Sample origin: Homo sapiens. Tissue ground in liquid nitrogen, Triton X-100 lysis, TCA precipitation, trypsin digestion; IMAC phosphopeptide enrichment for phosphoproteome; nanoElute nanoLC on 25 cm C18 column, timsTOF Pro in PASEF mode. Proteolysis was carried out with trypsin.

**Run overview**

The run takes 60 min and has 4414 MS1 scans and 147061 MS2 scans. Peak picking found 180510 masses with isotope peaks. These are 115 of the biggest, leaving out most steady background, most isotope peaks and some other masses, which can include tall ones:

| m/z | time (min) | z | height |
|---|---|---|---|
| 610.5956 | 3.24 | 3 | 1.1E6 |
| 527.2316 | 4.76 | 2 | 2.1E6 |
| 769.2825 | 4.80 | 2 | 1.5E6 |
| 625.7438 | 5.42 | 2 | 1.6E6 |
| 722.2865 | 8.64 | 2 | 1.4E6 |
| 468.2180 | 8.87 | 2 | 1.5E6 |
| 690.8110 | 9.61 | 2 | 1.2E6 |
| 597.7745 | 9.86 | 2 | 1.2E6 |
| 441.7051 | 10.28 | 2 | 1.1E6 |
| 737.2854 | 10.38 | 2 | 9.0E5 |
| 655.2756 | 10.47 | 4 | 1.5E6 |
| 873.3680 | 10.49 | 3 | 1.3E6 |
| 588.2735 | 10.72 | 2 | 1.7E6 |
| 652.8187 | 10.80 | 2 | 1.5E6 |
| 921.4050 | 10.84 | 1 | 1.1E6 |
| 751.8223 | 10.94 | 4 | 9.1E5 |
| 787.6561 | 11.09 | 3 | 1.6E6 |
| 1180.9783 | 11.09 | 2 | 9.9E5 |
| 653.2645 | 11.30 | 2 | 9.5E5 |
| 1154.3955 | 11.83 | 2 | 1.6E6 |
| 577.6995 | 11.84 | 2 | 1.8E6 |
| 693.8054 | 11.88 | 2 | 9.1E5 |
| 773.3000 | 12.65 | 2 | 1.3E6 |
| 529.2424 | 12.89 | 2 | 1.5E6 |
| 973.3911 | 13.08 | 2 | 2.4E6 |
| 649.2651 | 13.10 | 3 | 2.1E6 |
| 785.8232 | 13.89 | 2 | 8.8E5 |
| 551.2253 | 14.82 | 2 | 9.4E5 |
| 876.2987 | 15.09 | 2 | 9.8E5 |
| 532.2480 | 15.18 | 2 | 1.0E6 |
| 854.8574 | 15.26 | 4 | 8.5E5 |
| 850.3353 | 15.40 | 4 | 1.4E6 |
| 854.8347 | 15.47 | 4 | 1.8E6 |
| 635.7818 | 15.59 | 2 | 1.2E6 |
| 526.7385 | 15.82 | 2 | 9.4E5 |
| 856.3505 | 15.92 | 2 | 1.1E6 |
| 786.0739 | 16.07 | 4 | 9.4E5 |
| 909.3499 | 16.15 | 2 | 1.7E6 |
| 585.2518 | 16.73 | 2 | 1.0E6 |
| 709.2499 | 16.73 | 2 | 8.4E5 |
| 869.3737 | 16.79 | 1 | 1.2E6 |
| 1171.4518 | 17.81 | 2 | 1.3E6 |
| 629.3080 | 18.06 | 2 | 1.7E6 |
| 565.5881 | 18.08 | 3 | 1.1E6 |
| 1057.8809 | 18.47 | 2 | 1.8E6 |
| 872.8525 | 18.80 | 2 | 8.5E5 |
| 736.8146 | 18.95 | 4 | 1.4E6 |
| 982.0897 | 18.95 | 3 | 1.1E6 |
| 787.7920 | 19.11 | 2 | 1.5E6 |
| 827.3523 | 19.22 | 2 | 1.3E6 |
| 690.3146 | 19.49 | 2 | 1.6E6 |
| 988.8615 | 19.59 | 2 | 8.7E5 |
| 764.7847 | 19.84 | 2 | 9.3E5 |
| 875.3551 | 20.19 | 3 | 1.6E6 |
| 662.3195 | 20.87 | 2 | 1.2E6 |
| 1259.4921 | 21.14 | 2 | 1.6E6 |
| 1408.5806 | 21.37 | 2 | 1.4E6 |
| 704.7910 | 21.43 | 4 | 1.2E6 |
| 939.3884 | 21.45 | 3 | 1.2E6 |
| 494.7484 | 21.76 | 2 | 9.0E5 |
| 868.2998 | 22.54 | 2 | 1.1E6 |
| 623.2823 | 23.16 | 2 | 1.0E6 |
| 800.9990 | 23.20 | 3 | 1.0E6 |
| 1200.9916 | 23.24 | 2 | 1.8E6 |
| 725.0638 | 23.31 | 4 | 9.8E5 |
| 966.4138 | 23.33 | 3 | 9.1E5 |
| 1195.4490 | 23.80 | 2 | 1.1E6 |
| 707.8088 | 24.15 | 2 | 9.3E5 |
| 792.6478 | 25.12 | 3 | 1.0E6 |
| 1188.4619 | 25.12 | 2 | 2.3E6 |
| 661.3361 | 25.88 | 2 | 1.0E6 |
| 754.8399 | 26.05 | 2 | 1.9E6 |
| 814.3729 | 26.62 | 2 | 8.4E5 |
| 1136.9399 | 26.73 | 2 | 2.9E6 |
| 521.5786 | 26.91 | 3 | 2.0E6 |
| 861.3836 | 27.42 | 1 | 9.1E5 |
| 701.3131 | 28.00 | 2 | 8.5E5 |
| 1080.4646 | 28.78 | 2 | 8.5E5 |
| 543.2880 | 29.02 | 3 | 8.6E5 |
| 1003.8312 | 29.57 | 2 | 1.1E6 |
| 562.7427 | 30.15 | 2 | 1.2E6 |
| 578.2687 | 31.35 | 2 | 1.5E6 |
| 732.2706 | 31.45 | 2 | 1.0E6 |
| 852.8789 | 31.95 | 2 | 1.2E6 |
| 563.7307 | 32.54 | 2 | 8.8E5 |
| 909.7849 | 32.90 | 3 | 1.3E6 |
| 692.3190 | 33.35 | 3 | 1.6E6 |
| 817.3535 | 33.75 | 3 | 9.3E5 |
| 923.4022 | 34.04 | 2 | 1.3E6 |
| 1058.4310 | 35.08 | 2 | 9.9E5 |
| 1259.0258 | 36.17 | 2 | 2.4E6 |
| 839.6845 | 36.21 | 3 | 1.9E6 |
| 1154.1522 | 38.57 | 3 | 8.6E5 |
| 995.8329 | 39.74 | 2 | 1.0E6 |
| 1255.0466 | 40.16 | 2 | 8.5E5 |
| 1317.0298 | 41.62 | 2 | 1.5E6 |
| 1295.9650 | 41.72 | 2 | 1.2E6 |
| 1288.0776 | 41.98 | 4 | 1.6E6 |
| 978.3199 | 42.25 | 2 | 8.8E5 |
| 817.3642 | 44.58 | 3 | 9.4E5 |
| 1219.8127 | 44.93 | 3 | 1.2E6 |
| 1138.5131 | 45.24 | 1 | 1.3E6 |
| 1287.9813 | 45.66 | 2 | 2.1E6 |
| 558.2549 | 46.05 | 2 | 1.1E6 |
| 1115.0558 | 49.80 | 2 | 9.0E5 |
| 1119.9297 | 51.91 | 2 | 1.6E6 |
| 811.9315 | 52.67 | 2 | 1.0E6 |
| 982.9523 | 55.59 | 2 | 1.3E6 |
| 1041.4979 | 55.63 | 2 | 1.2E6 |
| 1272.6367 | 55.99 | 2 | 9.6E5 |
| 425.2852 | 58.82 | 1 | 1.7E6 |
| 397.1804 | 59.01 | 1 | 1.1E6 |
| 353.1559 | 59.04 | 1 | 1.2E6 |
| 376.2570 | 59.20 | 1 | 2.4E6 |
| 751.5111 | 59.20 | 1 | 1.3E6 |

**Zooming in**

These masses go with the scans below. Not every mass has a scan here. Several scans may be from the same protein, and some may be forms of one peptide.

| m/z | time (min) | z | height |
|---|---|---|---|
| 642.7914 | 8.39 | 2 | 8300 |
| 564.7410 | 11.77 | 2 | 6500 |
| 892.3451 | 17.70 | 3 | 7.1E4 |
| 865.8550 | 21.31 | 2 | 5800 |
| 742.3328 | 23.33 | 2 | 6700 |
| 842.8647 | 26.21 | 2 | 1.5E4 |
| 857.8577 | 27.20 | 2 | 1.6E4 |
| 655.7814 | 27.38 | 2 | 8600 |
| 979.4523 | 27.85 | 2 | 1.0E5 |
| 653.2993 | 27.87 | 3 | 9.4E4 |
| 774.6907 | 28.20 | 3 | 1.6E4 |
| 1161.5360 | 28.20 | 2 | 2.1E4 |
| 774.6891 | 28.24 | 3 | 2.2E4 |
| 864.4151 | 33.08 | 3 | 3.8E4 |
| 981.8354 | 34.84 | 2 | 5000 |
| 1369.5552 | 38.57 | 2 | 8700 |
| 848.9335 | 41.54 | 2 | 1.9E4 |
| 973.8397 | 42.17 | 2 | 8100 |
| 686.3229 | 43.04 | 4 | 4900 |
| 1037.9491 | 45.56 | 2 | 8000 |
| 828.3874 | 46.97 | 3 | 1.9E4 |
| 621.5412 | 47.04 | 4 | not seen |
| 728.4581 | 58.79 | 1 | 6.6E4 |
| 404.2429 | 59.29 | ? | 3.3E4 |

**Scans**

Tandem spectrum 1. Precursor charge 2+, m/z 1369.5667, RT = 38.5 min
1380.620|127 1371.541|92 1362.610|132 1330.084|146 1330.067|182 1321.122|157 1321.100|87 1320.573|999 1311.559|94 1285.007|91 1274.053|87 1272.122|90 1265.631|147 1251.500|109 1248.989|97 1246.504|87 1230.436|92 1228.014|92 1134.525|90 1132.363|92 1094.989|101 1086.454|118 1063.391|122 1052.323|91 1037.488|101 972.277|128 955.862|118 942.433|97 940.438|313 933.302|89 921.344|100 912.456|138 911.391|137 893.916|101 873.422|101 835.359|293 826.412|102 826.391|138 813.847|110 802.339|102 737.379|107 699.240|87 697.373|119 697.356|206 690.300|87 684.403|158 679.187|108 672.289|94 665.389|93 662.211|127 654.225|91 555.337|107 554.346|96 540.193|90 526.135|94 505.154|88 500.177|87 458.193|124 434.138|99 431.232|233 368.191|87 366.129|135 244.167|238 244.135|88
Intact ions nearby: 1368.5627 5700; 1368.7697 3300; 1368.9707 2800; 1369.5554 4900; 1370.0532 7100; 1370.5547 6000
Hits:
1. SRPQIDENPLDDNS(ph)EEEMEDAPK, 90%
Assignments: 244.14 b2+ | 244.17 y2+ | 505.15 internal EMED | 672.29 y6-H2O+ | 690.30 y6+ | 697.36 b6+ | 802.34 y7-NH3+ | 826.41 b7+ | 911.39 b16-H3PO4++ | 940.44 b8+ | 1037.49 b9+ | 1086.45 y19-H3PO4++ | 1265.63 b11+ | 1320.57 parent-H3PO4++ | 1362.61 b12-H2O+ | 1380.62 b12+

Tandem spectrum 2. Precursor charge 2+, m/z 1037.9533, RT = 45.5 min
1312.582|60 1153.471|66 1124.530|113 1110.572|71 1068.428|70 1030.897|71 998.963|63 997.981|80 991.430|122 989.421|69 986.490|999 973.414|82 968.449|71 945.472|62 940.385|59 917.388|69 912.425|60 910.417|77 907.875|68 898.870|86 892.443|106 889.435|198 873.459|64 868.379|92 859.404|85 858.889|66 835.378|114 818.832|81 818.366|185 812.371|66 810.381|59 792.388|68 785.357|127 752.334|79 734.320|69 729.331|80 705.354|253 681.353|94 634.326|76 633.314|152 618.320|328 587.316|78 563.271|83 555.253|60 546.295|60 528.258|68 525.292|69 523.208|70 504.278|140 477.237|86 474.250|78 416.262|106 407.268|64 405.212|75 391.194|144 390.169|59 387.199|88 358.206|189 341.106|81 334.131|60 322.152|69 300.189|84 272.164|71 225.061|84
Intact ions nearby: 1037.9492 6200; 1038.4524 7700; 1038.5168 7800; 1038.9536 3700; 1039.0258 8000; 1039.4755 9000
Hits:
1. GSVFLESDSS(ph)PPSSSDAGLR, 90%
2. GSVFLESDS(ph)SPPSSSDAGLR, 5%
Assignments (top candidate): 391.19 b4+ | 416.26 y4+ | 504.28 b5+ | 528.26 y11-H3PO4++ | 618.32 y6+ | 633.31 b6+ | 705.35 y7+ | 792.39 y8+ | 835.38 b8+ | 889.44 y9+ | 907.88 y17-NH3++ | 986.49 y10+ | 991.43 b10-H3PO4+ | 1153.47 y11+

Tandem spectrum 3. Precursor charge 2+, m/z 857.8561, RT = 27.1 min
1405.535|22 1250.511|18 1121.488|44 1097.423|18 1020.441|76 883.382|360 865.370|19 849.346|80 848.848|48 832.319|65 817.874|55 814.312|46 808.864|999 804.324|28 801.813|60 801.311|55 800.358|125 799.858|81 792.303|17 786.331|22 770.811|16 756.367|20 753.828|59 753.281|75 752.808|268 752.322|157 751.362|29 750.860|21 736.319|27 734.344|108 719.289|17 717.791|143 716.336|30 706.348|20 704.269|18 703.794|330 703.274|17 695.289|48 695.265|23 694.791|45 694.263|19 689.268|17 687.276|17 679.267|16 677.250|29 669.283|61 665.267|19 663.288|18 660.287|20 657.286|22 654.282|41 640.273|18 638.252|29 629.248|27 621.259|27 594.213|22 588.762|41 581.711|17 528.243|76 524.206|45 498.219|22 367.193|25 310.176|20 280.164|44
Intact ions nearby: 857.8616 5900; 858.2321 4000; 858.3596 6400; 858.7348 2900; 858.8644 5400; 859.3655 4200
Hits:
1. LPS(ph)SETHPEESMYK, 90%
2. LPSS(ph)ETHPEESMYK, 10%
Assignments (top candidate): 280.16 b3-H3PO4+ | 310.18 y2+ | 367.19 b4-H3PO4+ | 528.24 y4+ | 588.76 b11-H3PO4++ | 594.21 b5+ | 640.27 y5-NH3+ | 654.28 b12-H3PO4++ | 657.29 y5+ | 660.29 y11-H2O++ | 669.28 y11++ | 677.25 b6-H2O+ | 694.26 b12-H2O++ | 695.27 b6+ | 703.27 b12++ | 703.79 y12-H3PO4++ | 734.34 b7-H3PO4+ | 752.32 y13-H3PO4++ | 786.33 y6+ | 792.30 y13-H2O++ | 801.31 y13++ | 801.81 y13++ 13C | 804.32 a7+ | 808.86 parent-H3PO4++ | 814.31 b7-H2O+ | 832.32 b7+ | 848.85 parent-H2O++ | 849.35 parent-NH3++ | 865.37 y7-H2O+ | 883.38 y7+ | 1020.44 y8+ | 1121.49 y9+ | 1250.51 y10+ | 1405.54 b12+

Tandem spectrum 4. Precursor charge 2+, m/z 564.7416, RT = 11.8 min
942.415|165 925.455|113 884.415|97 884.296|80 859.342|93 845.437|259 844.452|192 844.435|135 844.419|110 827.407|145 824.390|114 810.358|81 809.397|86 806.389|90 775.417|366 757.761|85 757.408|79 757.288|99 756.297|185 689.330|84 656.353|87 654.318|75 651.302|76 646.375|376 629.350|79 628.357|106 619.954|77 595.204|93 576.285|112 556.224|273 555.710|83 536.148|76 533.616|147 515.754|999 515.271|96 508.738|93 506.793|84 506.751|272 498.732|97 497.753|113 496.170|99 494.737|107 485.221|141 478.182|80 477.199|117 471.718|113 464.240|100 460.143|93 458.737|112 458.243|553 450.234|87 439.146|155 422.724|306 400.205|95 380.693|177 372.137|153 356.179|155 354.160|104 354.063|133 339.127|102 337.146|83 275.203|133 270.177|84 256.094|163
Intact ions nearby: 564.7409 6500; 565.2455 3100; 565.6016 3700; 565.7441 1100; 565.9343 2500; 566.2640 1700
Hits:
1. DAS(ph)EEELKK, 99%
Assignments: 256.09 b3-H3PO4+ | 275.20 y2+ | 354.06 b3+ | 422.72 y7-H3PO4++ | 458.24 y8-H3PO4++ | 471.72 y7++ | 515.75 parent-H3PO4++ | 556.22 parent-NH3++ | 628.36 y5-H2O+ | 629.35 y5-NH3+ | 646.38 y5+ | 756.30 b7-H3PO4+ | 757.41 y6-H2O+ | 775.42 y6+ | 844.44 y7-H3PO4+ | 884.42 b8-H3PO4+ | 942.42 y7+

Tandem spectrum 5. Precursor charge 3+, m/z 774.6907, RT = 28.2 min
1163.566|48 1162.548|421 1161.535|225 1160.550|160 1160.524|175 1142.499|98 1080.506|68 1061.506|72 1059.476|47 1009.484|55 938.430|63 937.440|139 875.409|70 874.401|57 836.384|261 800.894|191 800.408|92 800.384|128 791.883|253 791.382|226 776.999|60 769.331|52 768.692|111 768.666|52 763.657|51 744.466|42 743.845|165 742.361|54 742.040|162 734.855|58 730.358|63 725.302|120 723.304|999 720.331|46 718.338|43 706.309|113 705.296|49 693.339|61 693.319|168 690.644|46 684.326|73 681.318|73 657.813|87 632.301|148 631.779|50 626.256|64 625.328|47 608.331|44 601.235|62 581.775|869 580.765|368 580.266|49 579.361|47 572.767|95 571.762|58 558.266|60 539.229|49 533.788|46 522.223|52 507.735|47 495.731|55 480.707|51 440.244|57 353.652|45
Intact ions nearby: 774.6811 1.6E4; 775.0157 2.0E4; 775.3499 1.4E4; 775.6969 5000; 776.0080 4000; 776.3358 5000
Hits:
1. VNHEPEPAGGATPGATLPKS(ph)PSQ, 75%
2. VNHEPEPAGGATPGATLPKSPS(ph)Q, 15%
Assignments (top candidate): 495.73 y9-H2O++ | 571.76 b12-H2O++ | 572.77 y11-H2O++ | 580.77 b12++ | 581.78 y11++ | 625.33 y6-H3PO4+ | 626.26 y5+ | 632.30 y12++ | 657.81 b14++ | 684.33 b15-H2O++ | 693.32 b15++ | 705.30 y6-H2O+ | 706.31 b6+ | 723.30 y6+ | 742.04 parent-H3PO4+++ | 743.85 b16++ | 768.69 parent-H2O+++ | 791.38 b17-H2O++ | 791.88 b17-NH3++ | 800.38 b17++ | 836.38 y7+ | 874.40 b8+ | 937.44 y8+ | 1059.48 b11+ | 1142.50 b12-H2O+ | 1160.52 b12+ | 1161.54 parent++ | 1162.55 y11+

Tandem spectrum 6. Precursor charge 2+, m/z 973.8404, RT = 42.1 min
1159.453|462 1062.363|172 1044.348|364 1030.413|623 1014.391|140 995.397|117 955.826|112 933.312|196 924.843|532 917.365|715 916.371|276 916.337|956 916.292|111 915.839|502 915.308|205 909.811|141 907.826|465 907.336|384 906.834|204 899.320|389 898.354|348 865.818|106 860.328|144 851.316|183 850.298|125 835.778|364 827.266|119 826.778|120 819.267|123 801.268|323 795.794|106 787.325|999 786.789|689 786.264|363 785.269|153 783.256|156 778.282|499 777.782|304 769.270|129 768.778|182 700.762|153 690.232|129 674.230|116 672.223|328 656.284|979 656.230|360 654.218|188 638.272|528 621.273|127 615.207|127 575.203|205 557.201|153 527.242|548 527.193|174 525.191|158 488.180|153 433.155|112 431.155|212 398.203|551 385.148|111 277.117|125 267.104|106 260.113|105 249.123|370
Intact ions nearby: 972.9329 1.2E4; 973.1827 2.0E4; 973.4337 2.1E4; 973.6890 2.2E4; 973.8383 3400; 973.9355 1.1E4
Hits:
1. EFGDGS(ph)DENEMEEHEL, 99%
Assignments: 249.12 a2+ | 277.12 b2+ | 398.20 y3+ | 431.16 b4-H2O+ | 488.18 b5-H2O+ | 525.19 internal EEHE | 527.19 internal MEEH | 527.24 y4+ | 575.20 b6-H3PO4+ | 638.27 y5-H2O+ | 656.28 y5+ | 690.23 b7-H3PO4+ | 700.76 y12-H3PO4++ | 786.79 y14-H3PO4++ | 787.33 y6+ | 826.78 y14-H2O++ | 827.27 y14-NH3++ | 835.78 y14++ | 860.33 y15-H3PO4++ | 898.35 y7-H2O+ | 916.37 y7+ | 924.84 parent-H3PO4++ | 933.31 b9-H3PO4+ | 1030.41 y8+ | 1062.36 b10-H3PO4+ | 1159.45 y9+

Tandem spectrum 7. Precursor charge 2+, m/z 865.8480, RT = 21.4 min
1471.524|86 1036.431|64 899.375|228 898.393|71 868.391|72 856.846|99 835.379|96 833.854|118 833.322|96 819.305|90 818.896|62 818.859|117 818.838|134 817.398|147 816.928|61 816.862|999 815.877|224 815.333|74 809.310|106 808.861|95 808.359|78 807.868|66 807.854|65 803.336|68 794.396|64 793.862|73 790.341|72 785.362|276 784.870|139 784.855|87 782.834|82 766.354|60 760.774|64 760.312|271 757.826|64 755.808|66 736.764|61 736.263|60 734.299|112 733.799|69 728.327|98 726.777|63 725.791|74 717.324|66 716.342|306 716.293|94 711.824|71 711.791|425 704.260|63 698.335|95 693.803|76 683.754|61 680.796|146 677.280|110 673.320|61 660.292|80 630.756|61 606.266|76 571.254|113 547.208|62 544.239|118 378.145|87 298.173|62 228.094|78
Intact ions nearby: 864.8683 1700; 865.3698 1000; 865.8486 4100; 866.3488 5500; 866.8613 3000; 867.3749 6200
Hits:
1. LPS(ph)SETHPEESM(ox)YK, 40%
2. LPSSET(ph)HPEESM(ox)YK, 25%
3. LPSS(ph)ETHPEESM(ox)YK, 20%
Assignments (top candidate): 544.24 y4+ | 677.28 y11++ | 711.79 y12-H3PO4++ | 760.31 y13-H3PO4++ | 760.77 y12++ | 809.31 y13++ | 816.86 parent-H3PO4++ | 835.38 y7-CH4SO+ | 856.85 parent-H2O++ | 899.38 y7+ | 1036.43 y8+

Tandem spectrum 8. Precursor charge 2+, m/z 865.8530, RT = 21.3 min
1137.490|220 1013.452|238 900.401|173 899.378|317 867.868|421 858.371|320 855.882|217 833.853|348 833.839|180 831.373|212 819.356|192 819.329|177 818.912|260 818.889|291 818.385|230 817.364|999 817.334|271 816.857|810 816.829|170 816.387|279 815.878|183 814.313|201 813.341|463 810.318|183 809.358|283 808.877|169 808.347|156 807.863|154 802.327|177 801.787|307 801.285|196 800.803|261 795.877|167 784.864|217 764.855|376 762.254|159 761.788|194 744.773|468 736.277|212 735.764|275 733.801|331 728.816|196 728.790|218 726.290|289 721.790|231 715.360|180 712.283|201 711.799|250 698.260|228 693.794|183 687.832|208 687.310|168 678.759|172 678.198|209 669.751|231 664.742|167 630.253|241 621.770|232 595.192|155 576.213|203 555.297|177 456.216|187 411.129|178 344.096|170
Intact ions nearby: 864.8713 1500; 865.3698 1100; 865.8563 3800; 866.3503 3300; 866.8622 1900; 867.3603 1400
Relative to scan 3, this peptide measures about 15.99 Da heavier. Moved by the same mass: scan 3's y6+ to 802.33, y7+ to 899.38, y9+ to 1137.49.
Hits:
1. LPS(ph)SETHPEESM(ox)YK, 65%
2. LPSS(ph)ETHPEESM(ox)YK, 25%
Assignments (top candidate): 576.21 b5-H2O+ | 711.80 y12-H3PO4++ | 800.80 y13-NH3++ | 802.33 y6+ | 814.31 b7-H2O+ | 816.86 parent-H3PO4++ | 817.36 parent-H3PO4++ 13C | 833.85 parent-CH4SO++ | 899.38 y7+ | 1137.49 y9+

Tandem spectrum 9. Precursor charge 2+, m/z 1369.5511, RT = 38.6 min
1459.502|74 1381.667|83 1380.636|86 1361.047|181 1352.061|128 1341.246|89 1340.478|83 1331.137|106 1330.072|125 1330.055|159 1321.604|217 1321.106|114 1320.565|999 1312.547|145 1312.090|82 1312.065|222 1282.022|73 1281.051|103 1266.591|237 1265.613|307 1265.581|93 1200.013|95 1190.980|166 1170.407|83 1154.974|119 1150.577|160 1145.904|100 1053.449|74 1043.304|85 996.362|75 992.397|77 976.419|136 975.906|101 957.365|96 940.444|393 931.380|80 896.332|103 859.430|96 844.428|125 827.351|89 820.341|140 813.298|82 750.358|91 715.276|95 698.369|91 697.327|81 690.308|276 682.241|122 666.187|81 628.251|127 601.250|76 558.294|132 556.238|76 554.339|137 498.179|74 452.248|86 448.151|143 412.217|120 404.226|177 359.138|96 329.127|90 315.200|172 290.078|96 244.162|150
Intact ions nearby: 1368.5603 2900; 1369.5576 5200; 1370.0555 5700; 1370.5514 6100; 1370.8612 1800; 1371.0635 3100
The same precursor as scan 1 and at about the same time. Shared peaks include that scan's b8+, b11+, b12+, y2+ and y6+.
Hits:
1. SRPQIDENPLDDNS(ph)EEEMEDAPK, 90%
Assignments: 244.16 y2+ | 315.20 y3+ | 412.22 y4-H2O+ | 690.31 y6+ | 931.38 y8-NH3+ | 940.44 b8+ | 975.91 b17-H3PO4++ | 1150.58 b10+ | 1265.61 b11+ | 1320.57 parent-H3PO4++ | 1340.48 y11-H2O+ | 1361.05 parent-NH3++ | 1380.64 b12+

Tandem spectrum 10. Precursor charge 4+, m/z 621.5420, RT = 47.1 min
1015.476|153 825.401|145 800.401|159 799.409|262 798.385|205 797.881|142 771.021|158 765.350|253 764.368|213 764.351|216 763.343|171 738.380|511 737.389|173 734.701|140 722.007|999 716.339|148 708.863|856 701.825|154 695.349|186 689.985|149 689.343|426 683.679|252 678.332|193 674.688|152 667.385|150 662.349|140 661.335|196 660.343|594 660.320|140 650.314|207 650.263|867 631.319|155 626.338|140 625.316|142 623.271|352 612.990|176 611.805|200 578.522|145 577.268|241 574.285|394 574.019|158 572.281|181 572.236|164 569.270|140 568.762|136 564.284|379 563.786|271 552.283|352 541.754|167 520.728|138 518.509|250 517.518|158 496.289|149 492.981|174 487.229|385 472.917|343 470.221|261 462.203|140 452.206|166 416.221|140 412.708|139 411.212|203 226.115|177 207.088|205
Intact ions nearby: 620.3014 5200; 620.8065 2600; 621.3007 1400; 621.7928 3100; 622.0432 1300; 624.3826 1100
Hits: no peptide assigned

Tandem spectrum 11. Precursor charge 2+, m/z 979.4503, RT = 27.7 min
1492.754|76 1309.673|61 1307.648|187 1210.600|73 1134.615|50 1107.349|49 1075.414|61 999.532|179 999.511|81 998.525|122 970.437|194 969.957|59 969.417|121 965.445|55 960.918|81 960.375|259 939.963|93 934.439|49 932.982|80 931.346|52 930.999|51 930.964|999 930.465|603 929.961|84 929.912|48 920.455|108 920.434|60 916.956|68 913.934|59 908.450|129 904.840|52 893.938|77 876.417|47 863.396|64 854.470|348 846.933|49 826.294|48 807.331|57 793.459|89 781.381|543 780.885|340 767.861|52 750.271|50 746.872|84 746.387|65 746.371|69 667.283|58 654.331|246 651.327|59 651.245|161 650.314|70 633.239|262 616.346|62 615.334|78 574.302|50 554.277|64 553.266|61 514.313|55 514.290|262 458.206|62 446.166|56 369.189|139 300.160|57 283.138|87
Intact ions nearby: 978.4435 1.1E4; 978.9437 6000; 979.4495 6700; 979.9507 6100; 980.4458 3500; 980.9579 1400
Hits:
1. GNKS(ph)PSPPDGSPAATPEIR, 90%
2. GNKSPS(ph)PPDGSPAATPEIR, 5%
Assignments (top candidate): 283.14 b3-NH3+ | 300.16 b3+ | 369.19 b4-H3PO4+ | 514.29 y4+ | 553.27 b6-H3PO4+ | 615.33 y5+ | 633.24 b6-H2O+ | 650.31 b7-H3PO4+ | 651.25 b6+ | 654.33 y13++ | 746.37 y15++ | 746.87 y15++ 13C | 780.89 y16-H3PO4++ | 781.38 y16-H3PO4++ 13C | 854.47 y8+ | 930.47 parent-H3PO4++ | 930.96 parent-H3PO4++ 13C | 960.38 b9+ | 970.44 parent-H2O++ | 998.53 y10+ | 1210.60 y12+ | 1307.65 y13+

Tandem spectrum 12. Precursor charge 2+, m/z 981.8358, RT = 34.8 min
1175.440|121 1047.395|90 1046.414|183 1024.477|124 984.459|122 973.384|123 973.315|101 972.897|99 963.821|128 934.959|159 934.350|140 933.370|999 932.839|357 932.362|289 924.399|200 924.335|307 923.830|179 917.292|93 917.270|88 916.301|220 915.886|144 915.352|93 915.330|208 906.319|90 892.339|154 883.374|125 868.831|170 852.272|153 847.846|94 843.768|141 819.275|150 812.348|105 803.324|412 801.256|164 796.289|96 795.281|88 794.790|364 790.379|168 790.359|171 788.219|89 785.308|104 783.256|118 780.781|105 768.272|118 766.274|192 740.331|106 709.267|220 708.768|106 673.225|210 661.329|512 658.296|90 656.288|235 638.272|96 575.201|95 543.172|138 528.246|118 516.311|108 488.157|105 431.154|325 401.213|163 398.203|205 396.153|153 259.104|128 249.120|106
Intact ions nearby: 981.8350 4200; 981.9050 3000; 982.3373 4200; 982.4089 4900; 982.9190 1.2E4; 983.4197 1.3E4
Relative to scan 6, this peptide measures about 15.99 Da heavier. Recurring here: that scan's y3+ and y5+. Moved by the same mass, divided by the ion's charge: that scan's y6+ to 803.32, y7+ to 932.36, y8+ to 1046.41, y9+ to 1175.44, y14++ to 843.77.
Hits:
1. EFGDGS(ph)DENEM(ox)EEHEL, 99%
Assignments: 249.12 a2+ | 259.10 b2-H2O+ | 396.15 internal EEH | 398.20 y3+ | 431.15 b4-H2O+ | 575.20 b6-H3PO4+ | 638.27 y5-H2O+ | 656.29 y5+ | 708.77 y12-H3PO4++ | 766.27 y13-H3PO4++ | 785.31 y6-H2O+ | 788.22 b7+ | 794.79 y14-H3PO4++ | 803.32 y6+ | 819.28 b8-H3PO4+ | 843.77 y14++ | 916.30 b15++ | 917.27 b8+ | 932.36 y7+ | 932.84 parent-H3PO4++ | 973.32 parent-NH3++ | 1046.41 y8+ | 1175.44 y9+

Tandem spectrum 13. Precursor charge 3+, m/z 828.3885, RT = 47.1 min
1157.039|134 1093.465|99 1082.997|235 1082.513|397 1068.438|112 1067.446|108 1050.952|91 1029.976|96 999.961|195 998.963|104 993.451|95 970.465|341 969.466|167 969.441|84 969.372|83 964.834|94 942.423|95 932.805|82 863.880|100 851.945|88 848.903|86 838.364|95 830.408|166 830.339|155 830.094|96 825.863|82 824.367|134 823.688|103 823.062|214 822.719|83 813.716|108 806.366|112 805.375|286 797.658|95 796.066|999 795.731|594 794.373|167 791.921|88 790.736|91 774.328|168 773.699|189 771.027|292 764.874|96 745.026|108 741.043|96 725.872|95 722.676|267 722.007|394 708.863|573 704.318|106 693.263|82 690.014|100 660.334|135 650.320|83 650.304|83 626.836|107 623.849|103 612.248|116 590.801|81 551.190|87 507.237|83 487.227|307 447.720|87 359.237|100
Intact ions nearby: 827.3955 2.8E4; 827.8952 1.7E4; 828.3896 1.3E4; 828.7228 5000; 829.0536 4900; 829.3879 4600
Hits:
1. ATFPDKEPT(ph)PPPITSSHLPSHF, 25%
Assignments: 487.23 y4+ | 660.33 b6+ | 708.86 y13++ | 722.01 y19+++ | 771.03 y20+++ | 795.73 parent-H3PO4+++ | 796.07 parent-H3PO4+++ 13C | 822.72 parent-NH3+++ | 942.42 b17++ | 969.47 b9-H3PO4+ | 998.96 b18++ | 1067.45 b9+ | 1082.51 y19++

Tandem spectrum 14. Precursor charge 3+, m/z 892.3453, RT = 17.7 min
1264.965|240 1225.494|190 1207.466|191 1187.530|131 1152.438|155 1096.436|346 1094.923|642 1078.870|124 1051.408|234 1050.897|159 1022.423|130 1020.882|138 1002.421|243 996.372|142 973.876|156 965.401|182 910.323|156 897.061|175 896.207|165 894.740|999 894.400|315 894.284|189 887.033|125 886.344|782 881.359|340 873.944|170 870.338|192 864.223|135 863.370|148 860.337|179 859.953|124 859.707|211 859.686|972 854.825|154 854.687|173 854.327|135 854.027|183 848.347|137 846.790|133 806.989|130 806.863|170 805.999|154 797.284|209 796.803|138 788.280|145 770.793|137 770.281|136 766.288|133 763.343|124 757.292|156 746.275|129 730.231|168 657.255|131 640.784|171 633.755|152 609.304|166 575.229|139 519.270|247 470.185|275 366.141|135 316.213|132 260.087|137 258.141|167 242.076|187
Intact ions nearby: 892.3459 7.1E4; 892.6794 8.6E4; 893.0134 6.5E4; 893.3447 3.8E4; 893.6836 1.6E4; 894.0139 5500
Hits: no peptide assigned

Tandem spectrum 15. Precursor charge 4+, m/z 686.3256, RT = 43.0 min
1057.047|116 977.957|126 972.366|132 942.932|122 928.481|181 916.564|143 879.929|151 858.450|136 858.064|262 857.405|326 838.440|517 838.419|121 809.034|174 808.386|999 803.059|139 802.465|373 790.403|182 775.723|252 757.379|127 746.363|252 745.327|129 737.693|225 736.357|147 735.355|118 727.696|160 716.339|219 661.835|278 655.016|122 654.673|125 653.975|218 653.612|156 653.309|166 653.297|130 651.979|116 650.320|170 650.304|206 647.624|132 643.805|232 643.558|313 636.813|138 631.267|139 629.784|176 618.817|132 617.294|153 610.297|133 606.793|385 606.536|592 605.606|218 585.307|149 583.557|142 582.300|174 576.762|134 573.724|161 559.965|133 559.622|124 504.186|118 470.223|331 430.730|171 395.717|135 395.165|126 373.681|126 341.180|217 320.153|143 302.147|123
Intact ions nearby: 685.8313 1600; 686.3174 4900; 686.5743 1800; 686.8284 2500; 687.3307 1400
Hits:
1. ATFPDKEPT(ph)PPPITSSHLPSHFMK, 80%
Assignments: 302.15 b3-H2O+ | 341.18 internal PDK | 373.68 y6++ | 470.22 internal PDKE | 606.54 y21++++ | 631.27 b11++ | 651.98 y17+++ | 661.84 parent-H3PO4++++ | 736.36 b13++ | 737.69 y19+++ | 746.36 y6+ | 808.39 y21+++ | 838.44 y15++ | 857.41 y22+++ | 928.48 y17-H3PO4++ | 1057.05 y19-H3PO4++

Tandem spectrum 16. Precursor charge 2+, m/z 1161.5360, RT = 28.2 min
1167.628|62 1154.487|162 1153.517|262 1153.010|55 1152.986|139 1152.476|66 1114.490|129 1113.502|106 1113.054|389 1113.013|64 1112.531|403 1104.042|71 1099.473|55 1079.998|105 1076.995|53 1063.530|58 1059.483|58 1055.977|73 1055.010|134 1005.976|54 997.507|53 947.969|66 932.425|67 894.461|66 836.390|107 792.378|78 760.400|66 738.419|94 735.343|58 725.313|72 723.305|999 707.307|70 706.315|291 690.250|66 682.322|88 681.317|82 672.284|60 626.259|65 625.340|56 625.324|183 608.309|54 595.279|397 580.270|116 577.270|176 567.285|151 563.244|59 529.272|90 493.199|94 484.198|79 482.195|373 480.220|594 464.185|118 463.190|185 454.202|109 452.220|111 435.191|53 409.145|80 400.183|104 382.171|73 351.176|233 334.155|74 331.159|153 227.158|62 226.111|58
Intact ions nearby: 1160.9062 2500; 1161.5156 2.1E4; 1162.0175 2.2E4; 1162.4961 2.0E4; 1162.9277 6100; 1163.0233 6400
Hits:
1. VNHEPEPAGGATPGATLPKS(ph)PSQ, 90%
Assignments: 331.16 y3+ | 334.16 b3-NH3+ | 351.18 b3+ | 400.18 y4-H3PO4+ | 463.19 b4-NH3+ | 480.22 b4+ | 577.27 b5+ | 625.32 y6-H3PO4+ | 626.26 y5+ | 706.32 b6+ | 723.31 y6+ | 735.34 b16-NH3++ | 738.42 y7-H3PO4+ | 836.39 y7+ | 1059.48 b11+ | 1080.00 b22-NH3++

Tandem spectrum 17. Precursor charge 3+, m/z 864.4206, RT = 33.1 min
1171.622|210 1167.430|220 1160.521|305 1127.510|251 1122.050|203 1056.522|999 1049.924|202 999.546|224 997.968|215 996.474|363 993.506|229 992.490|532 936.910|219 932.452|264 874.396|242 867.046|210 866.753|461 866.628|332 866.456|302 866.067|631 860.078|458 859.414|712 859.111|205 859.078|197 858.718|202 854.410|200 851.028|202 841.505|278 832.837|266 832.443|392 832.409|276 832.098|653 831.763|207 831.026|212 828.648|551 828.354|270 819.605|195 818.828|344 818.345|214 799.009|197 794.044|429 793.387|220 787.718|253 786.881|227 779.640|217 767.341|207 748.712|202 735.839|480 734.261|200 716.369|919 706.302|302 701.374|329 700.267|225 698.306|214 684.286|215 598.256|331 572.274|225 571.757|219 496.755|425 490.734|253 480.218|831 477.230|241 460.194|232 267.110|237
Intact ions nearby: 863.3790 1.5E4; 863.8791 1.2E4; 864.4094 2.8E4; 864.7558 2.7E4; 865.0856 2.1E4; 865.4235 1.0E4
Compared with scan 16, the neutral mass is about 269.18 Da heavier. The peaks in common include scan 16's b4+ and b6+. Shifted by that mass: that scan's y6+ to 992.49 (y8+ here).
Hits:
1. VNHEPEPAGGATPGATLPKS(ph)PSQLR, 70%
2. VNHEPEPAGGATPGATLPKSPS(ph)QLR, 20%
Assignments (top candidate): 480.22 b4+ | 496.76 y8++ | 571.76 b12-H2O++ | 706.30 b6+ | 716.37 y13++ | 767.34 y6+ | 793.39 y23+++ | 831.76 parent-H3PO4+++ | 874.40 b8+ | 992.49 y8+ | 996.47 b20++ | 1056.52 y21++ | 1160.52 b12+

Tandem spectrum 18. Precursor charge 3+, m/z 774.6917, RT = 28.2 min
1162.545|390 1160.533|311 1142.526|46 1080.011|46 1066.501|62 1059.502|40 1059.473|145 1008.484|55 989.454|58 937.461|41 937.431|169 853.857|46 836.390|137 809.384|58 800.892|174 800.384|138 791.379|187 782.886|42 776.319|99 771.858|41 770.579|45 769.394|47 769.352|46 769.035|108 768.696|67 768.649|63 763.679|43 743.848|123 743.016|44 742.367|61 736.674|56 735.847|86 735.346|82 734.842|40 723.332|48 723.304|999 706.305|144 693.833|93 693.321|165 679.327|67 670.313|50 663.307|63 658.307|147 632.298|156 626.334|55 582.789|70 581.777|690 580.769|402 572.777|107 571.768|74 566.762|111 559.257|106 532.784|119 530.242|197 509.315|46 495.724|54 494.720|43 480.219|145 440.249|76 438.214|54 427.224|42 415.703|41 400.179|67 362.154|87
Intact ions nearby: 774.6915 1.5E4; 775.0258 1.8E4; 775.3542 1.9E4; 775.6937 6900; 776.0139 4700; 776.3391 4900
The same neutral mass as scan 16, at another charge and at about the same time. Recurring here: scan 16's b4+, b6+, b11+, y6+ and y7+.
Hits:
1. VNHEPEPAGGATPGATLPKS(ph)PSQ, 85%
2. VNHEPEPAGGATPGATLPKSPS(ph)Q, 15%
Assignments (top candidate): 362.15 y6++ | 400.18 y4-H3PO4+ | 440.25 internal PGATL | 480.22 b4+ | 494.72 b10++ | 530.24 b11++ | 532.78 y11-H3PO4++ | 559.26 b5-H2O+ | 571.77 b12-H2O++ | 572.78 y11-H2O++ | 580.77 b12++ | 581.78 y11++ | 632.30 y12++ | 693.32 b15++ | 706.31 b6+ | 723.30 y6+ | 734.84 b16-H2O++ | 735.35 b16-NH3++ | 735.85 b16-NH3++ 13C | 743.85 b16++ | 768.70 parent-H2O+++ | 769.04 parent-H2O+++ 13C | 791.38 b17-H2O++ | 800.38 b17++ | 800.89 b17++ 13C | 836.39 y7+ | 937.43 y8+ | 937.46 y20-H3PO4++ | 1008.48 y9+ | 1059.47 b11+ | 1142.53 b12-H2O+ | 1160.53 b12+ | 1162.55 y11+

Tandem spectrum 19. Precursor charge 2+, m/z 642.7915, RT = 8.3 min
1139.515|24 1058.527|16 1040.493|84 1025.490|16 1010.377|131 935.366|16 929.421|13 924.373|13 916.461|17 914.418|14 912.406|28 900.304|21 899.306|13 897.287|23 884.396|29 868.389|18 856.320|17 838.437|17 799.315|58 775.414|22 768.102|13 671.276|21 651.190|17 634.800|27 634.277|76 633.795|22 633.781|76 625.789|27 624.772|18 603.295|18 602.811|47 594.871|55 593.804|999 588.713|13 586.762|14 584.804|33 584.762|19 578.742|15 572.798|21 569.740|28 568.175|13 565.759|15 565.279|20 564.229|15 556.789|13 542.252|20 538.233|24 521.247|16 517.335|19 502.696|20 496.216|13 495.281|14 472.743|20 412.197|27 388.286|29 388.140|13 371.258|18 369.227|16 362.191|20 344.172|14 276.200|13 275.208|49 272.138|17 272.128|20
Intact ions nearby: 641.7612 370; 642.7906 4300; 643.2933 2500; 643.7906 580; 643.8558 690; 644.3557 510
Hits:
1. RDAS(ph)EEELKK, 99%
Assignments: 272.14 b2+ | 275.21 y2+ | 388.29 y3+ | 412.20 b4-H3PO4+ | 517.34 y4+ | 569.74 b9++ | 593.80 parent-H3PO4++ | 633.80 parent-H2O++ | 634.28 parent-NH3++ | 775.41 y6+ | 799.32 b7-H3PO4+ | 897.29 b7+ | 912.41 b8-H3PO4+ | 1010.38 b8+ | 1040.49 b9-H3PO4+

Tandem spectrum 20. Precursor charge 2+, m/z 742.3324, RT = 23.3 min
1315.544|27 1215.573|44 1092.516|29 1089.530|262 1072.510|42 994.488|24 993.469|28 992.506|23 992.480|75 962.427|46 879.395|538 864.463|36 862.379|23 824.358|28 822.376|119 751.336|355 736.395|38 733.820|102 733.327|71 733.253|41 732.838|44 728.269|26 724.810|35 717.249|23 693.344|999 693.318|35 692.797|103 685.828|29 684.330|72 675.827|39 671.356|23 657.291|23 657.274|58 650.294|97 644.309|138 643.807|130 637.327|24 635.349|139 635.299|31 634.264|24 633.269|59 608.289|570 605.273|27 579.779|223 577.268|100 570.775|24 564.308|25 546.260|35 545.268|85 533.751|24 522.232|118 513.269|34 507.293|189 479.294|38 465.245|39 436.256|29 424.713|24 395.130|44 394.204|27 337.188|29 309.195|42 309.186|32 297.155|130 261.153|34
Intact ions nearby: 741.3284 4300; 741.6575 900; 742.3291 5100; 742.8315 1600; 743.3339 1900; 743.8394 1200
Hits:
1. S(ph)VQPLADEDSKSK, 90%
Assignments: 297.16 b3-H3PO4+ | 394.20 b4-H3PO4+ | 395.13 b3+ | 507.29 b5-H3PO4+ | 545.27 y10++ | 564.31 y5+ | 577.27 a5+ | 605.27 b5+ | 693.34 y6+ | 733.33 parent-H2O++ | 733.82 parent-NH3++ | 862.38 y8-NH3+ | 879.40 y8+ | 992.48 y9+ | 1072.51 y10-NH3+ | 1089.53 y10+

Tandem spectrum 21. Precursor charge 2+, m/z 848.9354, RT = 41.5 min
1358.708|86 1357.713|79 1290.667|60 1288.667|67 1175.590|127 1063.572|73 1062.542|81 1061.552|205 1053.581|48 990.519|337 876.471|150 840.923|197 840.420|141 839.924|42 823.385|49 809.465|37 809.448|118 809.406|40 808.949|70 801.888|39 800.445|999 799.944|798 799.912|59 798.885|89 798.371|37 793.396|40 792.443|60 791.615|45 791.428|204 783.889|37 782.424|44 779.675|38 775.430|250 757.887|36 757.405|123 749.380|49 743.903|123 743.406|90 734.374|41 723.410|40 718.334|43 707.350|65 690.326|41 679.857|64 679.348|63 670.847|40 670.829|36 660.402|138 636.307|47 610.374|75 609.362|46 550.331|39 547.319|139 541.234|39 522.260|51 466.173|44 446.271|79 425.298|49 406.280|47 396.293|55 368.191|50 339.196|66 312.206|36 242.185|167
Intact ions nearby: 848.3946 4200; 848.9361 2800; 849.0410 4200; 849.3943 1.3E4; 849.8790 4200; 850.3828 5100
Hits:
1. LKS(ph)LNANTDITSLAR, 99%
Assignments: 242.19 b2+ | 446.27 y4+ | 522.26 b4+ | 547.32 y5+ | 609.36 b6-H3PO4+ | 636.31 b5+ | 660.40 y6+ | 679.35 y13-H3PO4++ | 690.33 b6-NH3+ | 707.35 b6+ | 723.41 b7-H3PO4+ | 743.41 y14-H3PO4++ | 743.90 y14-H3PO4++ 13C | 757.41 y7-H2O+ | 775.43 y7+ | 783.89 y14-NH3++ | 799.94 parent-H3PO4++ | 800.45 parent-H3PO4++ 13C | 839.92 parent-H2O++ | 840.42 parent-NH3++ | 840.92 parent-NH3++ 13C | 876.47 y8+ | 990.52 y9+ | 1061.55 y10+ | 1175.59 y11+ | 1288.67 y12+ | 1357.71 y13-H3PO4+ | 1358.71 y13-H3PO4+ 13C

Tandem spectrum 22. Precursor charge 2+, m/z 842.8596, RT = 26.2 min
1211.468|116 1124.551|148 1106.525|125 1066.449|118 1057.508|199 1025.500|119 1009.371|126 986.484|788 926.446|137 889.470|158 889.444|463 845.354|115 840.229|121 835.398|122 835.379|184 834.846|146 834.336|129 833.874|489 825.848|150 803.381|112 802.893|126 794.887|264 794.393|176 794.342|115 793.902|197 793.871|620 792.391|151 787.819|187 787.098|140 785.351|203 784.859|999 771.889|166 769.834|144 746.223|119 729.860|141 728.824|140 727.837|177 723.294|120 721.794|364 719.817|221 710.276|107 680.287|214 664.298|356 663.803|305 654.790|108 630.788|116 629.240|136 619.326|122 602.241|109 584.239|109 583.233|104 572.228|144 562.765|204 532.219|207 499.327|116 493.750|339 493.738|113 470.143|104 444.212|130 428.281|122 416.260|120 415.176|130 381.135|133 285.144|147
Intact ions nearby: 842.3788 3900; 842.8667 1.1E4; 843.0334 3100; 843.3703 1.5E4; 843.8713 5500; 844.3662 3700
Relative to scan 2, the neutral mass is about 390.19 Da lighter. Recurring here: scan 2's y4+, y8+, y9+ and y10+.
Hits:
1. LESDSS(ph)PPSSSDAGLR, 60%
2. LESDS(ph)SPPSSSDAGLR, 15%
Assignments (top candidate): 416.26 y4+ | 493.75 y10++ | 532.22 b5+ | 721.79 y14++ | 792.39 y8+ | 793.87 parent-H3PO4++ | 834.34 parent-NH3++ | 889.44 y9+ | 986.48 y10+

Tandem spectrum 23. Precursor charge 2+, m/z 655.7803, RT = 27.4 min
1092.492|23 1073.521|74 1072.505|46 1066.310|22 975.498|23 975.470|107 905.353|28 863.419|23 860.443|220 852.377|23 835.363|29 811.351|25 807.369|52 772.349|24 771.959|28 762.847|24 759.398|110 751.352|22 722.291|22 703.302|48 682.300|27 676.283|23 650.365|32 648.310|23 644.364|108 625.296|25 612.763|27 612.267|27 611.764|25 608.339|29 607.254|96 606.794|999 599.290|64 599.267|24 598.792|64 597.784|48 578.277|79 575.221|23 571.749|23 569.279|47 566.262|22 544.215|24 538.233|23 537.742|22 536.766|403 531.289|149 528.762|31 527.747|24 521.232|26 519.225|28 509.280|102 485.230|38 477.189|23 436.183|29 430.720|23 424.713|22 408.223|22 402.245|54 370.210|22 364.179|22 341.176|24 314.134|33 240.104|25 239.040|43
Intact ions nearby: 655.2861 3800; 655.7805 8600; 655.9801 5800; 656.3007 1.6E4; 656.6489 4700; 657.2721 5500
Hits:
1. GT(ph)PDTDLEVQR, 99%
Assignments: 239.04 b2+ | 314.13 internal PDT | 402.25 y3+ | 430.72 y7++ | 531.29 y4+ | 536.77 y9++ | 578.28 y10-H3PO4++ | 606.79 parent-H3PO4++ | 644.36 y5+ | 682.30 b7-H3PO4+ | 759.40 y6+ | 811.35 b8-H3PO4+ | 860.44 y7+ | 975.47 y8+

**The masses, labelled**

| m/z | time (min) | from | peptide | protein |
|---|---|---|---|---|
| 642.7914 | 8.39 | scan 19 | RDAS(ph)EEELKK | DNAJC21 |
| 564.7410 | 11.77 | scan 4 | DAS(ph)EEELKK | DNAJC21 |
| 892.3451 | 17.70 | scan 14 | unassigned | - |
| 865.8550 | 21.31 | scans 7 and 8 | LPS(ph)SETHPEESM(ox)YK (site uncertain) | TBC1D16 |
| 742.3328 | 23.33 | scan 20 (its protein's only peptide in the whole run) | S(ph)VQPLADEDSKSK | PDE1B (rests on one peptide) |
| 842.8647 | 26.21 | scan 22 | LESDSS(ph)PPSSSDAGLR (uncertain) | TBC1D16, if the peptide is right |
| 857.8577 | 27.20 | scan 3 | LPS(ph)SETHPEESMYK (site uncertain) | TBC1D16 |
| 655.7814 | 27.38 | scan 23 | GT(ph)PDTDLEVQR | ATXN1L |
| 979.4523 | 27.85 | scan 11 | GNKS(ph)PSPPDGSPAATPEIR (site uncertain) | BIN1 |
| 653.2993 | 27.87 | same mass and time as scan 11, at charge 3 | GNKS(ph)PSPPDGSPAATPEIR (site uncertain) | BIN1 |
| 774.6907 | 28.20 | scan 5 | VNHEPEPAGGATPGATLPKS(ph)PSQ (site uncertain) | BIN1 |
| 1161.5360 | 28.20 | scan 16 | VNHEPEPAGGATPGATLPKS(ph)PSQ | BIN1 |
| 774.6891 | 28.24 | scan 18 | VNHEPEPAGGATPGATLPKS(ph)PSQ (site uncertain) | BIN1 |
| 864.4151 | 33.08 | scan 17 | VNHEPEPAGGATPGATLPKS(ph)PSQLR (site uncertain) | BIN1 |
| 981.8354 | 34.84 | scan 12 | EFGDGS(ph)DENEM(ox)EEHEL | DNAJC21 |
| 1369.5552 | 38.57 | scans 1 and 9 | SRPQIDENPLDDNS(ph)EEEMEDAPK | DNAJC21 |
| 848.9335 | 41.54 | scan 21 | LKS(ph)LNANTDITSLAR | KIFAP3 |
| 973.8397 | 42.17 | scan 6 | EFGDGS(ph)DENEMEEHEL | DNAJC21 |
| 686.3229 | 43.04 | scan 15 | ATFPDKEPT(ph)PPPITSSHLPSHFMK (uncertain) | ATXN1L, if the peptide is right |
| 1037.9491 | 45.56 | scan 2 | GSVFLESDSS(ph)PPSSSDAGLR (site uncertain) | TBC1D16 |
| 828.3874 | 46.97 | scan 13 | ATFPDKEPT(ph)PPPITSSHLPSHF (only a guess) | ATXN1L, if the peptide is right |
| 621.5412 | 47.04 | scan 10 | unassigned | - |
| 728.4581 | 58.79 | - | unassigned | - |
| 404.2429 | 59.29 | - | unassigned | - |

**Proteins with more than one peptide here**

- Scans 1, 4, 6, 9, 12 and 19: 4 peptides of DnaJ homolog subfamily C member 21 (DNAJC21, Q5F1R6). These scans cover residues 12-21, 278-293 and 357-379 of its 531 residues.
- Scans 2, 3, 7 and 8: 2 peptides of TBC1 domain family member 16 (TBC1D16, Q8TBP0). These scans cover residues 251-270 and 381-394 of its 767 residues. Scan 22 may belong here too.
- Scans 5, 11, 16, 17 and 18: 3 peptides of Myc box-dependent-interacting protein 1 (BIN1, O00499). These scans cover residues 293-336 of its 593 residues.